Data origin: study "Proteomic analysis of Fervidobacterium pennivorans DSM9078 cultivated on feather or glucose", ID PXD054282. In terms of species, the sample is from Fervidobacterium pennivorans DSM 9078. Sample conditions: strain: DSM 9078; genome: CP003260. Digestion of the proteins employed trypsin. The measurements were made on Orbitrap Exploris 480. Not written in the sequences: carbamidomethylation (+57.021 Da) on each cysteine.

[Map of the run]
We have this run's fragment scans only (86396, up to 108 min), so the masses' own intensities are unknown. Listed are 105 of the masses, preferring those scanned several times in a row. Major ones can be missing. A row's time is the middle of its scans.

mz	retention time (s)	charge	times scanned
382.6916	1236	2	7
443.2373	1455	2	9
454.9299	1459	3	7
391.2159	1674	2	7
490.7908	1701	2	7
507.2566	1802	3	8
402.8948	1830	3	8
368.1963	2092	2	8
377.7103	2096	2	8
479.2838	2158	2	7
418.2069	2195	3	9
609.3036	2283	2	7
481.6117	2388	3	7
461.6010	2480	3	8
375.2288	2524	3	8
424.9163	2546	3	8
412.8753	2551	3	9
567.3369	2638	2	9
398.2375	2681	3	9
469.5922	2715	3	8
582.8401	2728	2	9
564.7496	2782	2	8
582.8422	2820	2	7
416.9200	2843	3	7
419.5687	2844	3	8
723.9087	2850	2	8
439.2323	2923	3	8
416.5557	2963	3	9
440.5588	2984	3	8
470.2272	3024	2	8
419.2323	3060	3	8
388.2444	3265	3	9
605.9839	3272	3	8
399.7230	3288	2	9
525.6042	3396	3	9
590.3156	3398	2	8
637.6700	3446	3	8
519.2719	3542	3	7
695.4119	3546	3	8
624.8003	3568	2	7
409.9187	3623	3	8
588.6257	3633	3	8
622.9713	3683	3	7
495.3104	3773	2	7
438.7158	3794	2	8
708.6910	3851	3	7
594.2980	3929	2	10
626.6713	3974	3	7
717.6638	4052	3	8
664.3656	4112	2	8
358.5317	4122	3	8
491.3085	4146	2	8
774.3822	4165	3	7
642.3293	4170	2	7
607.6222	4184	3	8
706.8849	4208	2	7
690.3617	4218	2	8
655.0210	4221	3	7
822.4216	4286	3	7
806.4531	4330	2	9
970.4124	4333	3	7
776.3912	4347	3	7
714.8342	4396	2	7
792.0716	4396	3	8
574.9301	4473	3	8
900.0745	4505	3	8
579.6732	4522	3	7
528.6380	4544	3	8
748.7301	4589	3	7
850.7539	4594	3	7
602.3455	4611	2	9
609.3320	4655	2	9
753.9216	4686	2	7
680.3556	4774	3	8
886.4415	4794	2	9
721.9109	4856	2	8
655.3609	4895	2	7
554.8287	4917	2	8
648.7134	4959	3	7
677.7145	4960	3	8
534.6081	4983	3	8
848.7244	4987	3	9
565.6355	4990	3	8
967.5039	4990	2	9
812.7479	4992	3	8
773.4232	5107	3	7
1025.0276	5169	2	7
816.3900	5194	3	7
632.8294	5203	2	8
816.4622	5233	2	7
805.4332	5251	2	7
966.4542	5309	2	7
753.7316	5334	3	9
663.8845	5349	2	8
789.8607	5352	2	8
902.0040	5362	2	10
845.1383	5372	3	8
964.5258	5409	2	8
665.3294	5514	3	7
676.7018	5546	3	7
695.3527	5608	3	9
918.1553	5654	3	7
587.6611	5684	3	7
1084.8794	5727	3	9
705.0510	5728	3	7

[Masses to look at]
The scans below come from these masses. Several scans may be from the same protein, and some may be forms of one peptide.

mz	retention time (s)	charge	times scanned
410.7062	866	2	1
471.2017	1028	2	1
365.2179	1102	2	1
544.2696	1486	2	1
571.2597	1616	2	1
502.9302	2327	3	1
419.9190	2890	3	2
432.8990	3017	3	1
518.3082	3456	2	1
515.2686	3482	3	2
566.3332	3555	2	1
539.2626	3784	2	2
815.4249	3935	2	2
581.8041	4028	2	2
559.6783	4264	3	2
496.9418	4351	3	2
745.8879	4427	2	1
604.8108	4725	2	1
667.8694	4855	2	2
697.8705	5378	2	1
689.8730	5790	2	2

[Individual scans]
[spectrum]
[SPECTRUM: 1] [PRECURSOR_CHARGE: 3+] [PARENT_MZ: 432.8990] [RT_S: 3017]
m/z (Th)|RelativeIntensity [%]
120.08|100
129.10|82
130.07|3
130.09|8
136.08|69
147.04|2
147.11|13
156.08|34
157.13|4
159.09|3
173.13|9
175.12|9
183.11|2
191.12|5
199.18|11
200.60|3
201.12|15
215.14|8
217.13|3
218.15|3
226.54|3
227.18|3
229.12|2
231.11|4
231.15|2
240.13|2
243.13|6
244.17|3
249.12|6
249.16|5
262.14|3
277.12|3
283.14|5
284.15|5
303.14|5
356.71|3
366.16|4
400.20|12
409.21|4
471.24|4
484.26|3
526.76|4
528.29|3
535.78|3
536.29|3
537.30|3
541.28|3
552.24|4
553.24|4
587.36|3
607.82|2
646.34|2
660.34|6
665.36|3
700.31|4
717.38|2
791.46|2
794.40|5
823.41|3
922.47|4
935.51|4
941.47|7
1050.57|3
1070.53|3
Fragment ions:
| m/z | ion |
|---|---|
| 120.08 | immonium F |
| 129.10 | y(1)-H2O |
| 147.11 | y(1) |
| 199.18 | a(2) |
| 130.09 | y(1)-NH3 |
| 941.47 | y(7) |
| 794.40 | y(6) |
| 471.24 | y(7)^2 |
| 526.76 | y(8)-H2O^2 |
| 409.21 | y(3) |
| 665.36 | y(5) |
| 1070.53 | y(8) |
| 537.30 | y(4) |
| 262.14 | y(2) |
| 227.18 | b(2) |
Possible identities:
  ILEFEQKFDK 99%

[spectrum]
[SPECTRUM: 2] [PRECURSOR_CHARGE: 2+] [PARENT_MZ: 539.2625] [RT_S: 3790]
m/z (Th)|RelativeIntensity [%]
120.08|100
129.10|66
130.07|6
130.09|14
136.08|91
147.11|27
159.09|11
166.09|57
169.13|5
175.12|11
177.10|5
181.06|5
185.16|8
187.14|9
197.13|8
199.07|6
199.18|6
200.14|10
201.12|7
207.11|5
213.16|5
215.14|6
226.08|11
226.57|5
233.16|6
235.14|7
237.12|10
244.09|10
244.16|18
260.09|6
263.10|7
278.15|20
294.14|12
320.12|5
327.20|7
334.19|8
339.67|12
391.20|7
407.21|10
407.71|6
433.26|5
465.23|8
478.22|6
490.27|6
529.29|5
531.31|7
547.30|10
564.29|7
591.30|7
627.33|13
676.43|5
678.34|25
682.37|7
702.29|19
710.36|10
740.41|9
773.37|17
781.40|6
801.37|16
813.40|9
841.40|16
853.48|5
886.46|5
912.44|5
Fragment ions: none
Possible identities: no confident match

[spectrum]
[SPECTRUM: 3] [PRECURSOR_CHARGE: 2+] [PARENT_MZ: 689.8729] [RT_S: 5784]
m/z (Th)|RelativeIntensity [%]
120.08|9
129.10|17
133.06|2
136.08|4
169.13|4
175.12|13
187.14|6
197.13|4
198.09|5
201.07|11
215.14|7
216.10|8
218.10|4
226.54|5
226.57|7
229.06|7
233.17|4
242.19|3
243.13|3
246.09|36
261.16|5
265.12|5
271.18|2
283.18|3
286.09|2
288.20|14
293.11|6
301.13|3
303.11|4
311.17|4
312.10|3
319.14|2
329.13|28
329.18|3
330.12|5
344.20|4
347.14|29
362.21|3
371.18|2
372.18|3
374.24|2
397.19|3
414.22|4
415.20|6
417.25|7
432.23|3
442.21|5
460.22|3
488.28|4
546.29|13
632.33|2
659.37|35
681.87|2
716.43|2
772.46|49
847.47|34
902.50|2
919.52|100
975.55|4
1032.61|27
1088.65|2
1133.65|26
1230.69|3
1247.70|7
Fragment ions:
| m/z | ion |
|---|---|
| 919.52 | y(7) |
| 772.46 | y(6) |
| 246.09 | b(2) |
| 659.37 | y(5) |
| 347.14 | b(3) |
| 329.13 | b(3)-H2O |
| 1032.61 | y(8) |
| 1133.65 | y(9) |
| 288.20 | y(2) |
| 546.29 | y(4) |
| 175.12 | y(1) |
| 120.08 | immonium F |
| 216.10 | internal NT |
| 229.06 | b(2)-NH3 |
| 1247.70 | y(10) |
| 417.25 | y(3) |
| 215.14 | internal TL |
| 187.14 | internal TL-CO |
| 198.09 | internal NT-H2O |
| 261.16 | internal LF |
| 442.21 | b(4)-H2O |
| 197.13 | internal TL-H2O |
| 344.20 | internal TLF-H2O |
| 311.17 | internal NTL-H2O |
| 233.17 | internal LF-CO |
| 218.10 | a(2) |
| 372.18 | internal IEE |
| 329.18 | internal NTL |
| 243.13 | internal IE |
| 432.23 | a(4) |
| 362.21 | internal TLF |
| 460.22 | b(4) |
| 374.24 | internal LFI |
| 902.50 | y(7)-NH3 |
| 271.18 | y(2)-NH3 |
| 319.14 | a(3) |
Possible identities:
  MNTLFIIEELR 99%

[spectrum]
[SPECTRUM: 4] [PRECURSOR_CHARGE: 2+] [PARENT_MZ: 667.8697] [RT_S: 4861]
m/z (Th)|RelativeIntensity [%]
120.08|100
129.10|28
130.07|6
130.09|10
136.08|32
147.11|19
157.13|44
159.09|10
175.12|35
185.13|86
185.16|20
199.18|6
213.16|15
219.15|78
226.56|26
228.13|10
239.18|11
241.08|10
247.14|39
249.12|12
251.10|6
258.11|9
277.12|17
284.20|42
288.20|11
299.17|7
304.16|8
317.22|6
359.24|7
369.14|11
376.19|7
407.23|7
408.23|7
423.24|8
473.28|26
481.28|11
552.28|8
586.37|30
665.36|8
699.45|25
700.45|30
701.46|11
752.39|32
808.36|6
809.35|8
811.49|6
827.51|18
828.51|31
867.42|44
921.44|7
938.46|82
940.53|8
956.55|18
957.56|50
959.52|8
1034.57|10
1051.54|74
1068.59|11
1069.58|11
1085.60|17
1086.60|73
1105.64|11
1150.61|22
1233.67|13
Fragment ions:
| m/z | ion |
|---|---|
| 120.08 | immonium F |
| 185.13 | b(2) |
| 938.46 | y(8) |
| 1051.54 | y(9) |
| 867.42 | y(7) |
| 157.13 | a(2) |
| 284.20 | b(3) |
| 175.12 | y(1) |
| 752.39 | y(6) |
| 1150.61 | y(10) |
| 185.16 | internal LV-CO |
| 277.12 | internal EF |
| 213.16 | internal LV |
| 249.12 | internal FT |
| 552.28 | y(4) |
| 423.24 | y(3) |
| 665.36 | y(5) |
| 921.44 | y(8)-NH3 |
Possible identities:
  ALVLADSLEFTR 99%
Looks chimeric with: VFEEQLINALR, charge 2, m/z 666.37; its peaks: b(2) 247.14, y(2) 288.20, y(3) 359.24, b(3) 376.19, y(4) 473.28, y(5) 586.37, y(6) 699.45, y(7) 827.51, y(8) 956.55, y(9) 1085.60

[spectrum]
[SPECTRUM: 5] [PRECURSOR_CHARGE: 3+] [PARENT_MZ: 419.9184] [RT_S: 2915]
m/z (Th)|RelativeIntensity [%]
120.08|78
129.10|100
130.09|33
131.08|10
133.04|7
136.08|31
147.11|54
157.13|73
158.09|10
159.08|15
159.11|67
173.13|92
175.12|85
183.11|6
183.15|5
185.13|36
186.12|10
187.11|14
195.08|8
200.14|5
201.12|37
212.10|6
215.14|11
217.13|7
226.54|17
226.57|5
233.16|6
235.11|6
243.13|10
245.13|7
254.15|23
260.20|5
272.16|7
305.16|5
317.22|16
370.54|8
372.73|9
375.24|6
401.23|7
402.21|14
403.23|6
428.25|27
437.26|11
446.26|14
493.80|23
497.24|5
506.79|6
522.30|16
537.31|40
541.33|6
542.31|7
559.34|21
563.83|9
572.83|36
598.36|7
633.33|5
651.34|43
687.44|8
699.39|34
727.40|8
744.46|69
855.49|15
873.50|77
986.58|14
Fragment ions:
| m/z | ion |
|---|---|
| 129.10 | y(1)-H2O |
| 173.13 | internal SL-CO |
| 873.50 | y(8) |
| 157.13 | a(2) |
| 744.46 | y(7) |
| 159.11 | y(3)^2 |
| 147.11 | y(1) |
| 537.31 | y(10)^2 |
| 201.12 | internal SL |
| 572.83 | y(11)^2 |
| 185.13 | b(2) |
| 130.09 | y(1)-NH3 |
| 428.25 | y(4)-H2O |
| 254.15 | b(3)-H2O |
| 493.80 | y(9)^2 |
| 559.34 | y(5) |
| 317.22 | y(3) |
| 855.49 | y(8)-H2O |
| 159.08 | internal AS |
| 986.58 | y(9) |
| 446.26 | y(4) |
| 215.14 | internal LE-CO |
| 437.26 | y(8)^2 |
| 131.08 | internal AS-CO |
| 243.13 | internal LE |
| 186.12 | internal GK |
| 563.83 | y(11)-H2O^2 |
| 372.73 | y(7)^2 |
| 687.44 | y(6) |
| 272.16 | b(3) |
| 183.11 | internal SL-H2O |
| 541.33 | y(5)-H2O |
| 260.20 | y(2) |
Possible identities:
  IASLEGKLEGLK 99%

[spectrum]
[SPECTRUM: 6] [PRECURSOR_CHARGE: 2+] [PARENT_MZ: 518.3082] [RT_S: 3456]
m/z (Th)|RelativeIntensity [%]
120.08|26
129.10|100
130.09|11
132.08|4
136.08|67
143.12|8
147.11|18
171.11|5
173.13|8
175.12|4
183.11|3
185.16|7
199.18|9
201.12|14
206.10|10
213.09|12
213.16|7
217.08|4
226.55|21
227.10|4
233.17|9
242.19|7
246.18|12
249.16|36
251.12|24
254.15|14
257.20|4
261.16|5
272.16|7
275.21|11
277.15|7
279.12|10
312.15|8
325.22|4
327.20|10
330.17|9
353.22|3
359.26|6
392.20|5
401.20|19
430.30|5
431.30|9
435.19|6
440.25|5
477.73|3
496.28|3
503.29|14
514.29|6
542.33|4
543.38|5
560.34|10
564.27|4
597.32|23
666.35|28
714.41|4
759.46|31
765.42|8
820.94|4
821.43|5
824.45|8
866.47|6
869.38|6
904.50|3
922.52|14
Fragment ions:
| m/z | ion |
|---|---|
| 129.10 | y(1)-H2O |
| 136.08 | immonium Y |
| 249.16 | a(2) |
| 759.46 | y(7) |
| 401.20 | internal SELA |
| 147.11 | y(1) |
| 922.52 | y(8) |
| 246.18 | y(2) |
| 130.09 | y(1)-NH3 |
| 330.17 | internal SEL |
| 312.15 | internal SEL-H2O |
| 277.15 | b(2) |
| 359.26 | y(3) |
| 430.30 | y(4) |
| 543.38 | y(5) |
Possible identities:
  IYSELAIVK 99%
Looks chimeric with: GLTVYGITGR, charge 2, m/z 518.79; its peaks: b(2) 171.11, y(1) 175.12, b(3) 272.16, y(5) 503.29, y(6) 666.35, y(7) 765.42, y(8) 866.47

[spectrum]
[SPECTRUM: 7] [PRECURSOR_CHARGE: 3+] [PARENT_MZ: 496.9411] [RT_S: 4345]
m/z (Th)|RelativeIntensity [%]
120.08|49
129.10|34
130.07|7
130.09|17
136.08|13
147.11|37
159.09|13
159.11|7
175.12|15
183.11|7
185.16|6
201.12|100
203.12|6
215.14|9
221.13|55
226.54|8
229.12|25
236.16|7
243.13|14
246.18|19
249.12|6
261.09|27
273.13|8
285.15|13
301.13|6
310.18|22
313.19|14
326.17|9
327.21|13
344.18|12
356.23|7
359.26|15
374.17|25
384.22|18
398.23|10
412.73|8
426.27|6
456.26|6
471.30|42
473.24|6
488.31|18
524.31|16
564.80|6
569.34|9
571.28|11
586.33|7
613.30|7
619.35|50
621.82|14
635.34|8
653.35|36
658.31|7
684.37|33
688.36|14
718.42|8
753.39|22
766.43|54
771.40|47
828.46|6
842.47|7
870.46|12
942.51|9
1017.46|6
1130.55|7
Fragment ions:
| m/z | ion |
|---|---|
| 619.35 | y(5) |
| 771.40 | b(7) |
| 147.11 | y(1) |
| 129.10 | y(1)-H2O |
| 684.37 | b(6) |
| 374.17 | internal MEL |
| 310.18 | y(5)^2 |
| 753.39 | b(7)-H2O |
| 246.18 | y(2) |
| 488.31 | y(4) |
| 130.09 | y(1)-NH3 |
| 359.26 | y(3) |
| 688.36 | y(12)^2 |
| 870.46 | b(8) |
| 569.34 | b(5) |
| 718.42 | y(6) |
| 1130.55 | b(10) |
| 842.47 | a(8) |
| 456.26 | internal GRIE |
| 473.24 | internal VMEL |
Possible identities:
  LGRIEDSVMELVK 99%

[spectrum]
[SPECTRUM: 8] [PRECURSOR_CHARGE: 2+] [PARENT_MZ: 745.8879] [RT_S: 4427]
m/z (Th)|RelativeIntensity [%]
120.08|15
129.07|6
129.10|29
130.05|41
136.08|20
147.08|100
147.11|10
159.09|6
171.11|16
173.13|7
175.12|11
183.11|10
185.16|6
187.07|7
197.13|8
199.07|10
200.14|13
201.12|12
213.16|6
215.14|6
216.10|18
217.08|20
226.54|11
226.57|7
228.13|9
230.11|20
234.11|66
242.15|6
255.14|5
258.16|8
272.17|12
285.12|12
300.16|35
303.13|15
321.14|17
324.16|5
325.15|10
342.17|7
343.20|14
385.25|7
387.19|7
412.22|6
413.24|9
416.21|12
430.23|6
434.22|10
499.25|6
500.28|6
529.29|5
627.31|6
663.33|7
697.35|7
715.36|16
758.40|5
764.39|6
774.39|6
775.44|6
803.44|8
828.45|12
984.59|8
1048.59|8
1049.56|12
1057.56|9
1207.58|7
Fragment ions:
| m/z | ion |
|---|---|
| 147.08 | y(1) |
| 234.11 | y(2) |
| 130.05 | y(1)-NH3 |
| 300.16 | b(3) |
| 230.11 | internal TQ |
| 217.08 | y(2)-NH3 |
| 216.10 | y(2)-H2O |
| 321.14 | y(3) |
| 715.36 | b(7) |
| 171.11 | b(2) |
| 303.13 | y(3)-H2O |
| 343.20 | internal QIT |
| 828.45 | b(8) |
| 416.21 | y(4)-H2O |
| 201.12 | internal IS |
| 183.11 | internal IS-H2O |
| 434.22 | y(4) |
| 1057.56 | b(10) |
| 413.24 | b(4) |
| 197.13 | internal IT-H2O |
| 173.13 | internal IS-CO |
| 387.19 | internal GEIS |
| 187.07 | internal GE |
| 697.35 | b(7)-H2O |
| 663.33 | y(6) |
| 215.14 | internal IT |
| 129.07 | y(1)-H2O |
| 242.15 | internal QI |
| 430.23 | internal SQIT |
| 758.40 | y(7)-H2O |
Possible identities:
  LGEISSQITQLSSQ 99%

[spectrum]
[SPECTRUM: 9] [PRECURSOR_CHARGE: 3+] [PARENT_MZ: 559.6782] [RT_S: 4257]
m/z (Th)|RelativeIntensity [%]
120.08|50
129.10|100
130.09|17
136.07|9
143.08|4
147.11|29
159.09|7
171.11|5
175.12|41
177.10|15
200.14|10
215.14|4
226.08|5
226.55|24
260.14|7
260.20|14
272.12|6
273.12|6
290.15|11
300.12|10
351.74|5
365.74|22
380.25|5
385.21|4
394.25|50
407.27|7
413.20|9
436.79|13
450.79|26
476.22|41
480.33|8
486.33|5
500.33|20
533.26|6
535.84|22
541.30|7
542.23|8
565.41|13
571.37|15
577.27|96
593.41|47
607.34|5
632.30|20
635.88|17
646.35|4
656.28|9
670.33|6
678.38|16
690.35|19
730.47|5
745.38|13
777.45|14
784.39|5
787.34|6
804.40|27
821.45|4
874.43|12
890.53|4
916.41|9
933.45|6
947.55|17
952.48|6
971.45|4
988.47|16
Fragment ions:
| m/z | ion |
|---|---|
| 129.10 | y(1)-H2O |
| 394.25 | b(7)^2 |
| 120.08 | immonium F |
| 593.41 | b(5) |
| 175.12 | b(3)-H2O^2 |
| 147.11 | y(1) |
| 450.79 | b(8)^2 |
| 365.74 | b(6)^2 |
| 535.84 | b(10)^2 |
| 500.33 | b(9)^2 |
| 947.55 | y(9) |
| 130.09 | y(1)-NH3 |
| 635.88 | b(12)^2 |
| 678.38 | y(6) |
| 571.37 | b(11)^2 |
| 777.45 | y(7) |
| 260.20 | y(2) |
| 565.41 | a(5) |
| 480.33 | b(4) |
| 407.27 | y(3) |
| 260.14 | y(4)-NH3^2 |
| 272.12 | internal AAE |
| 607.34 | y(5) |
| 730.47 | b(6) |
| 171.11 | internal GL |
| 143.08 | internal AA |
| 890.53 | y(8) |
Possible identities:
  RPILLHGLVAAEFLK 99%

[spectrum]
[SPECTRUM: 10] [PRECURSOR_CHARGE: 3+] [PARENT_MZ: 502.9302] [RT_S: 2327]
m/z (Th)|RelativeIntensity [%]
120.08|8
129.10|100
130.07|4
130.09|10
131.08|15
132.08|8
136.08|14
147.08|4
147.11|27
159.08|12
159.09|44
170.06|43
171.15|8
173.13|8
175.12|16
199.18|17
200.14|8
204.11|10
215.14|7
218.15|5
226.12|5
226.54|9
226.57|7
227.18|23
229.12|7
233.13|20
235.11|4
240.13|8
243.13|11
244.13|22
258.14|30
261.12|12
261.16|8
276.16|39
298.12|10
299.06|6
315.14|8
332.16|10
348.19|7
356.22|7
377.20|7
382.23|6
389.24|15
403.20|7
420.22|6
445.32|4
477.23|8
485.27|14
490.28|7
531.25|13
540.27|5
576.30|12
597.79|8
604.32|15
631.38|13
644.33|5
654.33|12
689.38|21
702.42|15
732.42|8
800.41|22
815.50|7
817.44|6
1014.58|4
Fragment ions:
| m/z | ion |
|---|---|
| 175.12 | y(1) |
| 604.32 | y(5) |
| 654.33 | y(11)^2 |
| 732.42 | y(6) |
| 200.14 | b(2) |
| 597.79 | y(10)^2 |
| 377.20 | y(3) |
| 490.28 | y(4) |
| 644.33 | b(6) |
| 540.27 | y(9)^2 |
Possible identities:
  AKLDESMKNIMAR 90%
Looks chimeric with: GTPYAAQLAADKVAK, charge 3, m/z 501.94; its peaks: y(1) 147.11, b(2) 159.08, y(2) 218.15, y(4) 445.32, y(6) 631.38, y(7) 702.42, y(8) 815.50

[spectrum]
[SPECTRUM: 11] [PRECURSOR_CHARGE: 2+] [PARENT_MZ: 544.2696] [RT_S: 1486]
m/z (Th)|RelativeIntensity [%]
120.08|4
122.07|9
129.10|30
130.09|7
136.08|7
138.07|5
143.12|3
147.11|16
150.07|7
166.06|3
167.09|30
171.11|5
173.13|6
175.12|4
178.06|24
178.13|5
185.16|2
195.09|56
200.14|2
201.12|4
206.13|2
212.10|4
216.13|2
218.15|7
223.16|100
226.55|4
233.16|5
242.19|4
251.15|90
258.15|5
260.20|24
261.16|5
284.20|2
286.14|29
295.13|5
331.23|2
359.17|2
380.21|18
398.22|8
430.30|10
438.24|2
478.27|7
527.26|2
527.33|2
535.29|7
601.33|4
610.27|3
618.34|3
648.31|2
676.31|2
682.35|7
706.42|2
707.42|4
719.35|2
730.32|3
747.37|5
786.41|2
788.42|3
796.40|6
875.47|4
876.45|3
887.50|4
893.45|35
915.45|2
Fragment ions:
| m/z | ion |
|---|---|
| 195.09 | b(2) |
| 893.45 | y(8) |
| 129.10 | y(1)-H2O |
| 167.09 | a(2) |
| 147.11 | y(1) |
| 130.09 | y(1)-NH3 |
| 682.35 | y(6) |
| 218.15 | y(2) |
| 535.29 | y(5) |
| 136.08 | immonium Y |
| 478.27 | y(4) |
| 796.40 | y(7) |
| 120.08 | immonium F |
| 201.12 | y(2)-NH3 |
| 610.27 | b(6) |
| 676.31 | internal PNFGPY |
| 359.17 | internal PNF |
| 200.14 | y(2)-H2O |
Possible identities:
  GHPNFGPYAK 99%

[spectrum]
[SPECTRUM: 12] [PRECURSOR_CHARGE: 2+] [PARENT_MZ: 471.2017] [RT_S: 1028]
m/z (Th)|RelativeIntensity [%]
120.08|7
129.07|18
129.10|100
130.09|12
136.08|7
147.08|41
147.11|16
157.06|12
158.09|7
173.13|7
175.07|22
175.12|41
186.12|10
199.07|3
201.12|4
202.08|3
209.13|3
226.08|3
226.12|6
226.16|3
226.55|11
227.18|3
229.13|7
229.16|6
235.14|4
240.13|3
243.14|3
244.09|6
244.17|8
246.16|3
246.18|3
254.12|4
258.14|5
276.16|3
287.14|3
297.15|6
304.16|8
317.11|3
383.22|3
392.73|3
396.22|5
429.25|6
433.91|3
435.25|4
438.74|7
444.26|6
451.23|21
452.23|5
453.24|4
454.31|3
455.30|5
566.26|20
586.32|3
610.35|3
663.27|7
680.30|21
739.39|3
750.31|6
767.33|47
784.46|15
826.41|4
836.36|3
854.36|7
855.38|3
Fragment ions:
| m/z | ion |
|---|---|
| 767.33 | y(6) |
| 175.12 | y(1) |
| 147.08 | a(2) |
| 175.07 | b(2) |
| 451.23 | y(3) |
| 680.30 | y(5) |
| 566.26 | y(4) |
| 157.06 | b(2)-H2O |
| 304.16 | y(2) |
| 854.36 | y(7) |
| 663.27 | y(5)-NH3 |
| 120.08 | immonium F |
| 158.09 | y(1)-NH3 |
| 750.31 | y(6)-NH3 |
| 244.09 | b(3)-H2O |
| 202.08 | internal SN |
| 317.11 | internal SND |
| 287.14 | y(2)-NH3 |
Possible identities:
  SSSNDFER 99%

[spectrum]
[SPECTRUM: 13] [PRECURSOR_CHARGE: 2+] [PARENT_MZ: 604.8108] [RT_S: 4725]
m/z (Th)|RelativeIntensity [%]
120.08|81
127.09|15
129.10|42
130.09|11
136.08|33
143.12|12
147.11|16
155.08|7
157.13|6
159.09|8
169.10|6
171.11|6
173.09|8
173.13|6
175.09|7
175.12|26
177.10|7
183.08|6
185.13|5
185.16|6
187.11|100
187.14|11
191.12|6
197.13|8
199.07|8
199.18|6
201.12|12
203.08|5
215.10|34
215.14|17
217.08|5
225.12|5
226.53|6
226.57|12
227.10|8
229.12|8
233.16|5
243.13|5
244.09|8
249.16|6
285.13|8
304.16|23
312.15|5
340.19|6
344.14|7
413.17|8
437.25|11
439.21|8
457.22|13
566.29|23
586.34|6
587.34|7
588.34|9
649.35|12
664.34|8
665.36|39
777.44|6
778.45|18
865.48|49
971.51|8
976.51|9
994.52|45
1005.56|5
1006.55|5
Fragment ions:
| m/z | ion |
|---|---|
| 187.11 | a(2) |
| 865.48 | y(7) |
| 994.52 | y(8) |
| 665.36 | y(5) |
| 215.10 | b(2) |
| 136.08 | immonium Y |
| 175.12 | y(1) |
| 566.29 | y(4) |
| 778.45 | y(6) |
| 201.12 | internal SL |
| 437.25 | y(3) |
| 976.51 | y(8)-H2O |
| 413.17 | b(4)-H2O |
| 199.07 | internal ES-H2O |
| 229.12 | internal VE |
| 344.14 | b(3) |
| 173.13 | internal SL-CO |
| 217.08 | internal ES |
Possible identities:
  DVESLVEYVR 99%

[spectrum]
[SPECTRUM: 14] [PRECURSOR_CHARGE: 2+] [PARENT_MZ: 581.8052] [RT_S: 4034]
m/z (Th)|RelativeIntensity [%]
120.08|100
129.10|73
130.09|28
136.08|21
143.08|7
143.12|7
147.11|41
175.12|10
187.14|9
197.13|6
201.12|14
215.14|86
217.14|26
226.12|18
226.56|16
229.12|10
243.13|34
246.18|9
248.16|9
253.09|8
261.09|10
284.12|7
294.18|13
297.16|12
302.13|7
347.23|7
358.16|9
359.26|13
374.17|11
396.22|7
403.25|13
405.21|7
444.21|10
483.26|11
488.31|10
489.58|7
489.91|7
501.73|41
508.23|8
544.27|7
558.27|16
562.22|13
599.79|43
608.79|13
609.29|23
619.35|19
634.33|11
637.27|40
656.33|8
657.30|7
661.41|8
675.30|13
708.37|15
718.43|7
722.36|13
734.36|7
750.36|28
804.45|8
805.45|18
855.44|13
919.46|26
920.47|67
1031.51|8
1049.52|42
Relative to scan 7, this peptide measures about 326.21 Da lighter. The peaks in common include scan 7's y(1), y(2), y(3), y(4), y(5) and y(6). Moved by the same mass: that scan's b(5) to 243.13 (b(2) here), b(6) to 358.16 (b(3) here), b(8) to 544.27 (b(5) here).
Fragment ions:
| m/z | ion |
|---|---|
| 215.14 | a(2) |
| 129.10 | y(1)-H2O |
| 920.47 | y(8) |
| 1049.52 | y(9) |
| 147.11 | y(1) |
| 243.13 | b(2) |
| 130.09 | y(1)-NH3 |
| 619.35 | y(5) |
| 805.45 | y(7) |
| 675.30 | b(6) |
| 359.26 | y(3) |
| 374.17 | internal MEL |
| 488.31 | y(4) |
| 246.18 | y(2) |
| 358.16 | b(3) |
| 1031.51 | y(9)-H2O |
| 302.13 | internal DSV |
| 718.43 | y(6) |
| 284.12 | internal DSV-H2O |
| 544.27 | b(5) |
| 657.30 | b(6)-H2O |
Possible identities:
  IEDSVMELVK 99%

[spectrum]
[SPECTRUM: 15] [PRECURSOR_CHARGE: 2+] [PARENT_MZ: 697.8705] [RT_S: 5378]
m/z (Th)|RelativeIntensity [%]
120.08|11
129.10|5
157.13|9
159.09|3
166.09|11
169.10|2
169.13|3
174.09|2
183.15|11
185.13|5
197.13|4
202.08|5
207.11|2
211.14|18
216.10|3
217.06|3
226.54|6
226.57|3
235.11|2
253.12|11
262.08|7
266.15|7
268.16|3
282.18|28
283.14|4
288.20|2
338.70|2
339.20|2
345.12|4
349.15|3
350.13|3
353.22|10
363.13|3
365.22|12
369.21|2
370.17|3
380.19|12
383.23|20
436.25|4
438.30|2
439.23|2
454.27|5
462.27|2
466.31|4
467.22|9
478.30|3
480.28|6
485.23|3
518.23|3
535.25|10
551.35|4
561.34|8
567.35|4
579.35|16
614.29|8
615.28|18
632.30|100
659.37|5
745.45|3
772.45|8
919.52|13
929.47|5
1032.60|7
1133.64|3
Compared with scan 3, this peptide measures about 16.00 Da heavier. The peaks in common include scan 3's y(2), y(5), y(6), y(7), y(8) and y(9). Shifted by that mass: that scan's b(2) to 262.08, b(3) to 363.13.
Fragment ions:
| m/z | ion |
|---|---|
| 919.52 | y(7) |
| 120.08 | immonium F |
| 772.45 | y(6) |
| 262.08 | b(2) |
| 1032.60 | y(8) |
| 659.37 | y(5) |
| 345.12 | b(3)-H2O |
| 1133.64 | y(9) |
| 363.13 | b(3) |
| 288.20 | y(2) |
Possible identities:
  M(+15.99)NTLFIIEELR 90%

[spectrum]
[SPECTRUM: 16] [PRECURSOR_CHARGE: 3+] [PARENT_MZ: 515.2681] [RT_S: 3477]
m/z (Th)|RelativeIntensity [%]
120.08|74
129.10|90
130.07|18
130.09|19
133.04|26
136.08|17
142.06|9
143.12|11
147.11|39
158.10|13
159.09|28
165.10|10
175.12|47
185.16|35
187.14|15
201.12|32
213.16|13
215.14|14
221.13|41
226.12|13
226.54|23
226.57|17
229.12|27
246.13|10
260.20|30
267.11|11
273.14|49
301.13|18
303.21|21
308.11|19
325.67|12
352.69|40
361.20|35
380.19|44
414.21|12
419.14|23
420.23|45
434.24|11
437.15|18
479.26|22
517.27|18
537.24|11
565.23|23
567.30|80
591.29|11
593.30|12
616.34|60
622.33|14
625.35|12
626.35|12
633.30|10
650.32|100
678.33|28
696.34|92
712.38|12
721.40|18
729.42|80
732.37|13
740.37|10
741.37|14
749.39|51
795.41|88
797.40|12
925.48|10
Fragment ions:
| m/z | ion |
|---|---|
| 650.32 | b(6) |
| 696.34 | y(5) |
| 129.10 | y(1)-H2O |
| 795.41 | y(6) |
| 567.30 | y(4) |
| 120.08 | immonium F |
| 749.39 | b(7) |
| 420.23 | y(3) |
| 380.19 | b(3) |
| 147.11 | y(1) |
| 201.12 | internal VE-CO |
| 260.20 | y(2) |
| 678.33 | y(5)-H2O |
| 229.12 | internal VE |
| 133.04 | immonium C(cam) |
| 419.14 | internal EFC-H2O |
| 479.26 | b(4) |
| 130.09 | y(1)-NH3 |
| 308.11 | internal FC |
| 437.15 | internal EFC |
| 721.40 | a(7) |
| 622.33 | a(6) |
| 215.14 | a(2) |
| 732.37 | b(7)-NH3 |
| 593.30 | b(5) |
| 325.67 | b(6)^2 |
| 267.11 | internal EH |
| 633.30 | b(6)-NH3 |
Possible identities:
  IEHVNGVVEFCLK 99%

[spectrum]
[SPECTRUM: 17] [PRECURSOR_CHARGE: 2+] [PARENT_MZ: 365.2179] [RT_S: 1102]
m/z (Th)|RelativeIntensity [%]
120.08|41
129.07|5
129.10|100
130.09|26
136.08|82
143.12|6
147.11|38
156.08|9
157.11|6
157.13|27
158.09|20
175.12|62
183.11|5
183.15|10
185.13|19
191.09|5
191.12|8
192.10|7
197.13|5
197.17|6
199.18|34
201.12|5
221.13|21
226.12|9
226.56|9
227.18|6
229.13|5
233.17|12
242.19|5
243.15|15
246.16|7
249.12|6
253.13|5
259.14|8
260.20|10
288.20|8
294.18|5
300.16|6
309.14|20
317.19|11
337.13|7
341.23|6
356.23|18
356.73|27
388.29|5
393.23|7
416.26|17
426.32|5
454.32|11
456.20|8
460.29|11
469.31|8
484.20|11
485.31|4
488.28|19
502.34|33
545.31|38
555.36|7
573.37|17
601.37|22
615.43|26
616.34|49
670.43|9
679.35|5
Fragment ions:
| m/z | ion |
|---|---|
| 175.12 | y(1) |
| 616.34 | y(6) |
| 545.31 | y(5) |
| 157.13 | a(2) |
| 158.09 | y(1)-NH3 |
| 185.13 | b(2) |
| 416.26 | y(4) |
| 317.19 | y(3) |
| 246.16 | y(2) |
| 157.11 | y(1)-H2O |
| 229.13 | y(2)-NH3 |
Possible identities:
  IAEVAAR 99%

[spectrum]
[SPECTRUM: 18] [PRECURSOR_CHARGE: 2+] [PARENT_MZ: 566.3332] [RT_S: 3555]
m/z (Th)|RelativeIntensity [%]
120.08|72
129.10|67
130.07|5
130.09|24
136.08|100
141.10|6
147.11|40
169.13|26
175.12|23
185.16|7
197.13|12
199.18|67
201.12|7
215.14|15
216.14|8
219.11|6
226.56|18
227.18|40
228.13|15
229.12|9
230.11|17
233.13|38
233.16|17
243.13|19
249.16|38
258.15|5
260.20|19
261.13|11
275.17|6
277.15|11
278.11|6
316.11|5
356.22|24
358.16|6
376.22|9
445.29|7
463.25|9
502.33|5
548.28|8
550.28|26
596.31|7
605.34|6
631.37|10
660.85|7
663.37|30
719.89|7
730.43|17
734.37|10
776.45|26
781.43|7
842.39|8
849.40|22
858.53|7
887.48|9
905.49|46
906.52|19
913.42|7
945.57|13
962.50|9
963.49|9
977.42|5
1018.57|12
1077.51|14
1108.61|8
Fragment ions:
| m/z | ion |
|---|---|
| 129.10 | y(1)-H2O |
| 199.18 | a(2) |
| 905.49 | y(8) |
| 227.18 | b(2) |
| 147.11 | y(1) |
| 663.37 | y(6) |
| 550.28 | y(5) |
| 776.45 | y(7) |
| 130.09 | y(1)-NH3 |
| 356.22 | b(3) |
| 1018.57 | y(9) |
| 463.25 | y(4) |
| 887.48 | y(8)-H2O |
| 376.22 | y(3) |
| 275.17 | y(2) |
| 258.15 | y(2)-NH3 |
Possible identities:
  ILEILSSTQK 99%
Looks chimeric with: M(+15.99)LTQTYSKVEEILK, charge 3, m/z 566.97; its peaks: y(2) 260.20, b(2) 261.13, y(4) 502.33, y(5) 631.37, y(6) 730.43, y(7) 858.53

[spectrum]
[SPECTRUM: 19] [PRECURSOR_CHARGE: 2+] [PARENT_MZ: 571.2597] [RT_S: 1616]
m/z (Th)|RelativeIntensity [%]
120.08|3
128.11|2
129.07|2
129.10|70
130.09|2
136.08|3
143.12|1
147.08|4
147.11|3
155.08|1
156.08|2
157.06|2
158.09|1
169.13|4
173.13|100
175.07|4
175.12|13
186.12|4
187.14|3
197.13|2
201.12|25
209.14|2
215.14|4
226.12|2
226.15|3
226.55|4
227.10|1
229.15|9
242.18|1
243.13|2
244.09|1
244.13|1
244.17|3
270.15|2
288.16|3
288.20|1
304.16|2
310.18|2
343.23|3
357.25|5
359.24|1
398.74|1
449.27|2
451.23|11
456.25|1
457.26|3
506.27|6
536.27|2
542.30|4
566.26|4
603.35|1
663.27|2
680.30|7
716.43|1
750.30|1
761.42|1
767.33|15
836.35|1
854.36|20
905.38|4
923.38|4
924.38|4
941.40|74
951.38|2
Against scan 12, this peptide measures about 200.12 Da heavier. Shared peaks include that scan's y(1), y(2), y(3), y(4), y(5), y(6) and y(7).
Fragment ions:
| m/z | ion |
|---|---|
| 173.13 | a(2) |
| 941.40 | y(8) |
| 201.12 | b(2) |
| 854.36 | y(7) |
| 767.33 | y(6) |
| 175.12 | y(1) |
| 451.23 | y(3) |
| 680.30 | y(5) |
| 924.38 | y(8)-NH3 |
| 923.38 | y(8)-H2O |
| 566.26 | y(4) |
| 175.07 | internal SS |
| 147.08 | internal SS-CO |
| 288.16 | b(3) |
| 120.08 | immonium F |
| 270.15 | b(3)-H2O |
| 157.06 | internal SS-H2O |
| 304.16 | y(2) |
| 663.27 | y(5)-NH3 |
| 836.35 | y(7)-H2O |
| 158.09 | y(1)-NH3 |
| 750.30 | y(6)-NH3 |
Possible identities:
  SLSSSNDFER 99%

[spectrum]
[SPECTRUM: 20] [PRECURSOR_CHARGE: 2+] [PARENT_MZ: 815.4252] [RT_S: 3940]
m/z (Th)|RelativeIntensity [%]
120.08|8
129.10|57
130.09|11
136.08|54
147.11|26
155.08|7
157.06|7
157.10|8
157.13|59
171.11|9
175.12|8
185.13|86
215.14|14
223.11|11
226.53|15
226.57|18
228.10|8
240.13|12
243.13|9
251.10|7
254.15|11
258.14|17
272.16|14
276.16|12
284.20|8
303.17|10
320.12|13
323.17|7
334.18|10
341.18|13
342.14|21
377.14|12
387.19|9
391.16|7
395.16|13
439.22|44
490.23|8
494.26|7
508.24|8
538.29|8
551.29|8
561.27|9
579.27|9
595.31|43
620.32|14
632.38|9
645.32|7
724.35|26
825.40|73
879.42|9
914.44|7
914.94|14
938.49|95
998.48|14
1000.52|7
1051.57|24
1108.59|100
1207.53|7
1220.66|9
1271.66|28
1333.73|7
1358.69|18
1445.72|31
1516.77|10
Fragment ions:
| m/z | ion |
|---|---|
| 1108.59 | y(10) |
| 938.49 | y(8) |
| 185.13 | b(2) |
| 825.40 | y(7) |
| 157.13 | a(2) |
| 129.10 | y(1)-H2O |
| 136.08 | immonium Y |
| 439.22 | y(3) |
| 595.31 | y(5) |
| 1445.72 | y(13) |
| 1271.66 | y(11) |
| 724.35 | y(6) |
| 147.11 | y(1) |
| 1051.57 | y(9) |
| 1358.69 | y(12) |
| 258.14 | y(2)-H2O |
| 215.14 | internal IT |
| 272.16 | b(3) |
| 341.18 | b(4)-H2O |
| 395.16 | internal SSYG |
| 276.16 | y(2) |
| 223.11 | internal SY-CO |
| 130.09 | y(1)-NH3 |
| 254.15 | b(3)-H2O |
| 334.18 | internal YGI |
| 1516.77 | y(14) |
| 561.27 | b(6)-H2O |
| 171.11 | internal GI |
| 538.29 | y(4) |
| 284.20 | internal GII |
| 157.10 | internal GV |
| 251.10 | internal SY |
Possible identities:
  IASSYGIITEGVYEK 99%

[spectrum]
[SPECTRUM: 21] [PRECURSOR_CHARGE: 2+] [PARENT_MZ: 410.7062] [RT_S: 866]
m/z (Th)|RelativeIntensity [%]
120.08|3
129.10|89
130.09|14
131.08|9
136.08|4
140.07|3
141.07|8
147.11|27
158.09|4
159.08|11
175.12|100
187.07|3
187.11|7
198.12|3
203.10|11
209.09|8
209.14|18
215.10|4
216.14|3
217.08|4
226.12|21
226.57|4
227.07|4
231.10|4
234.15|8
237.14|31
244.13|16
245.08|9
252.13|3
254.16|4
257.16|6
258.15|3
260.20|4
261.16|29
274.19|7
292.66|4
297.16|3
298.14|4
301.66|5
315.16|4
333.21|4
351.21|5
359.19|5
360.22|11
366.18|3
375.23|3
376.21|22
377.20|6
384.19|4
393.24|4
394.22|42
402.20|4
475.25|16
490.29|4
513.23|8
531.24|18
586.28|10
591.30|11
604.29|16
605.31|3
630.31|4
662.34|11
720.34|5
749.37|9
Fragment ions:
| m/z | ion |
|---|---|
| 129.10 | y(1)-H2O |
| 237.14 | y(4)-NH3^2 |
| 147.11 | y(1) |
| 130.09 | y(1)-NH3 |
| 662.34 | y(6) |
| 159.08 | b(2) |
| 131.08 | a(2) |
| 749.37 | y(7) |
| 141.07 | b(2)-H2O |
| 377.20 | y(3) |
| 402.20 | prec-NH3^2 |
| 490.29 | y(4) |
| 258.15 | y(2)-H2O |
Possible identities:
  ASGDLTEK 99%

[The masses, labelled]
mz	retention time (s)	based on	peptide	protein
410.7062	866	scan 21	ASGDLTEK	Tetratricopeptide repeat protein (H9UCX1)
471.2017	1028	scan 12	SSSNDFER	Tetratricopeptide repeat protein (H9UCX1)
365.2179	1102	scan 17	IAEVAAR	flhA
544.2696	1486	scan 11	GHPNFGPYAK	HD superfamily hydrolase of NAD metabolism (H9UC31)
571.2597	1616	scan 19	SLSSSNDFER	Tetratricopeptide repeat protein (H9UCX1)
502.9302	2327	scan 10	AKLDESMKNIMAR	Tetratricopeptide repeat protein (H9UCX1)
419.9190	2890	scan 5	IASLEGKLEGLK	Tetratricopeptide repeat protein (H9UCX1)
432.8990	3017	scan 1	ILEFEQKFDK	Tetratricopeptide repeat protein (H9UCX1)
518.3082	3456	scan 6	IYSELAIVK	Tetratricopeptide repeat protein (H9UCX1)
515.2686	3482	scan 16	IEHVNGVVEFCLK	HD superfamily hydrolase of NAD metabolism (H9UC31)
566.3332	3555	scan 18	ILEILSSTQK	Tetratricopeptide repeat protein (H9UCX1)
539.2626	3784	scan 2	unassigned	-
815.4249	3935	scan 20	IASSYGIITEGVYEK	HD superfamily hydrolase of NAD metabolism (H9UC31)
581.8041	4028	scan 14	IEDSVMELVK	Tetratricopeptide repeat protein (H9UCX1)
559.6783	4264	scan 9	RPILLHGLVAAEFLK	HD superfamily hydrolase of NAD metabolism (H9UC31)
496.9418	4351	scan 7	LGRIEDSVMELVK	Tetratricopeptide repeat protein (H9UCX1)
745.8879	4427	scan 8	LGEISSQITQLSSQ	Tetratricopeptide repeat protein (H9UCX1)
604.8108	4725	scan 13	DVESLVEYVR	flhA
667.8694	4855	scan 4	ALVLADSLEFTR	HD superfamily hydrolase of NAD metabolism (H9UC31)
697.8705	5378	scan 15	M(+15.99)NTLFIIEELR	HD superfamily hydrolase of NAD metabolism (H9UC31)
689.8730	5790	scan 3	MNTLFIIEELR	HD superfamily hydrolase of NAD metabolism (H9UC31)

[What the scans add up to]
- Scans 1, 5, 6, 7, 8, 10, 12, 14, 18, 19 and 21: 11 peptides of Tetratricopeptide repeat protein (Ferpe_1284, H9UCX1). These scans cover residues 329-340, 349-367, 370-409, 465-482 and 527-536 of its 697 residues.
- Scans 3, 4, 9, 11, 15, 16 and 20: 6 peptides of HD superfamily hydrolase of NAD metabolism (Ferpe_0964, H9UC31). These scans cover residues 1-11, 23-35, 68-97 and 117-138 of its 192 residues.
- Scans 13 and 17: 2 peptides of Flagellar biosynthesis protein FlhA (flhA, H9U9Y3). These scans cover residues 128-134 and 560-569 of its 686 residues.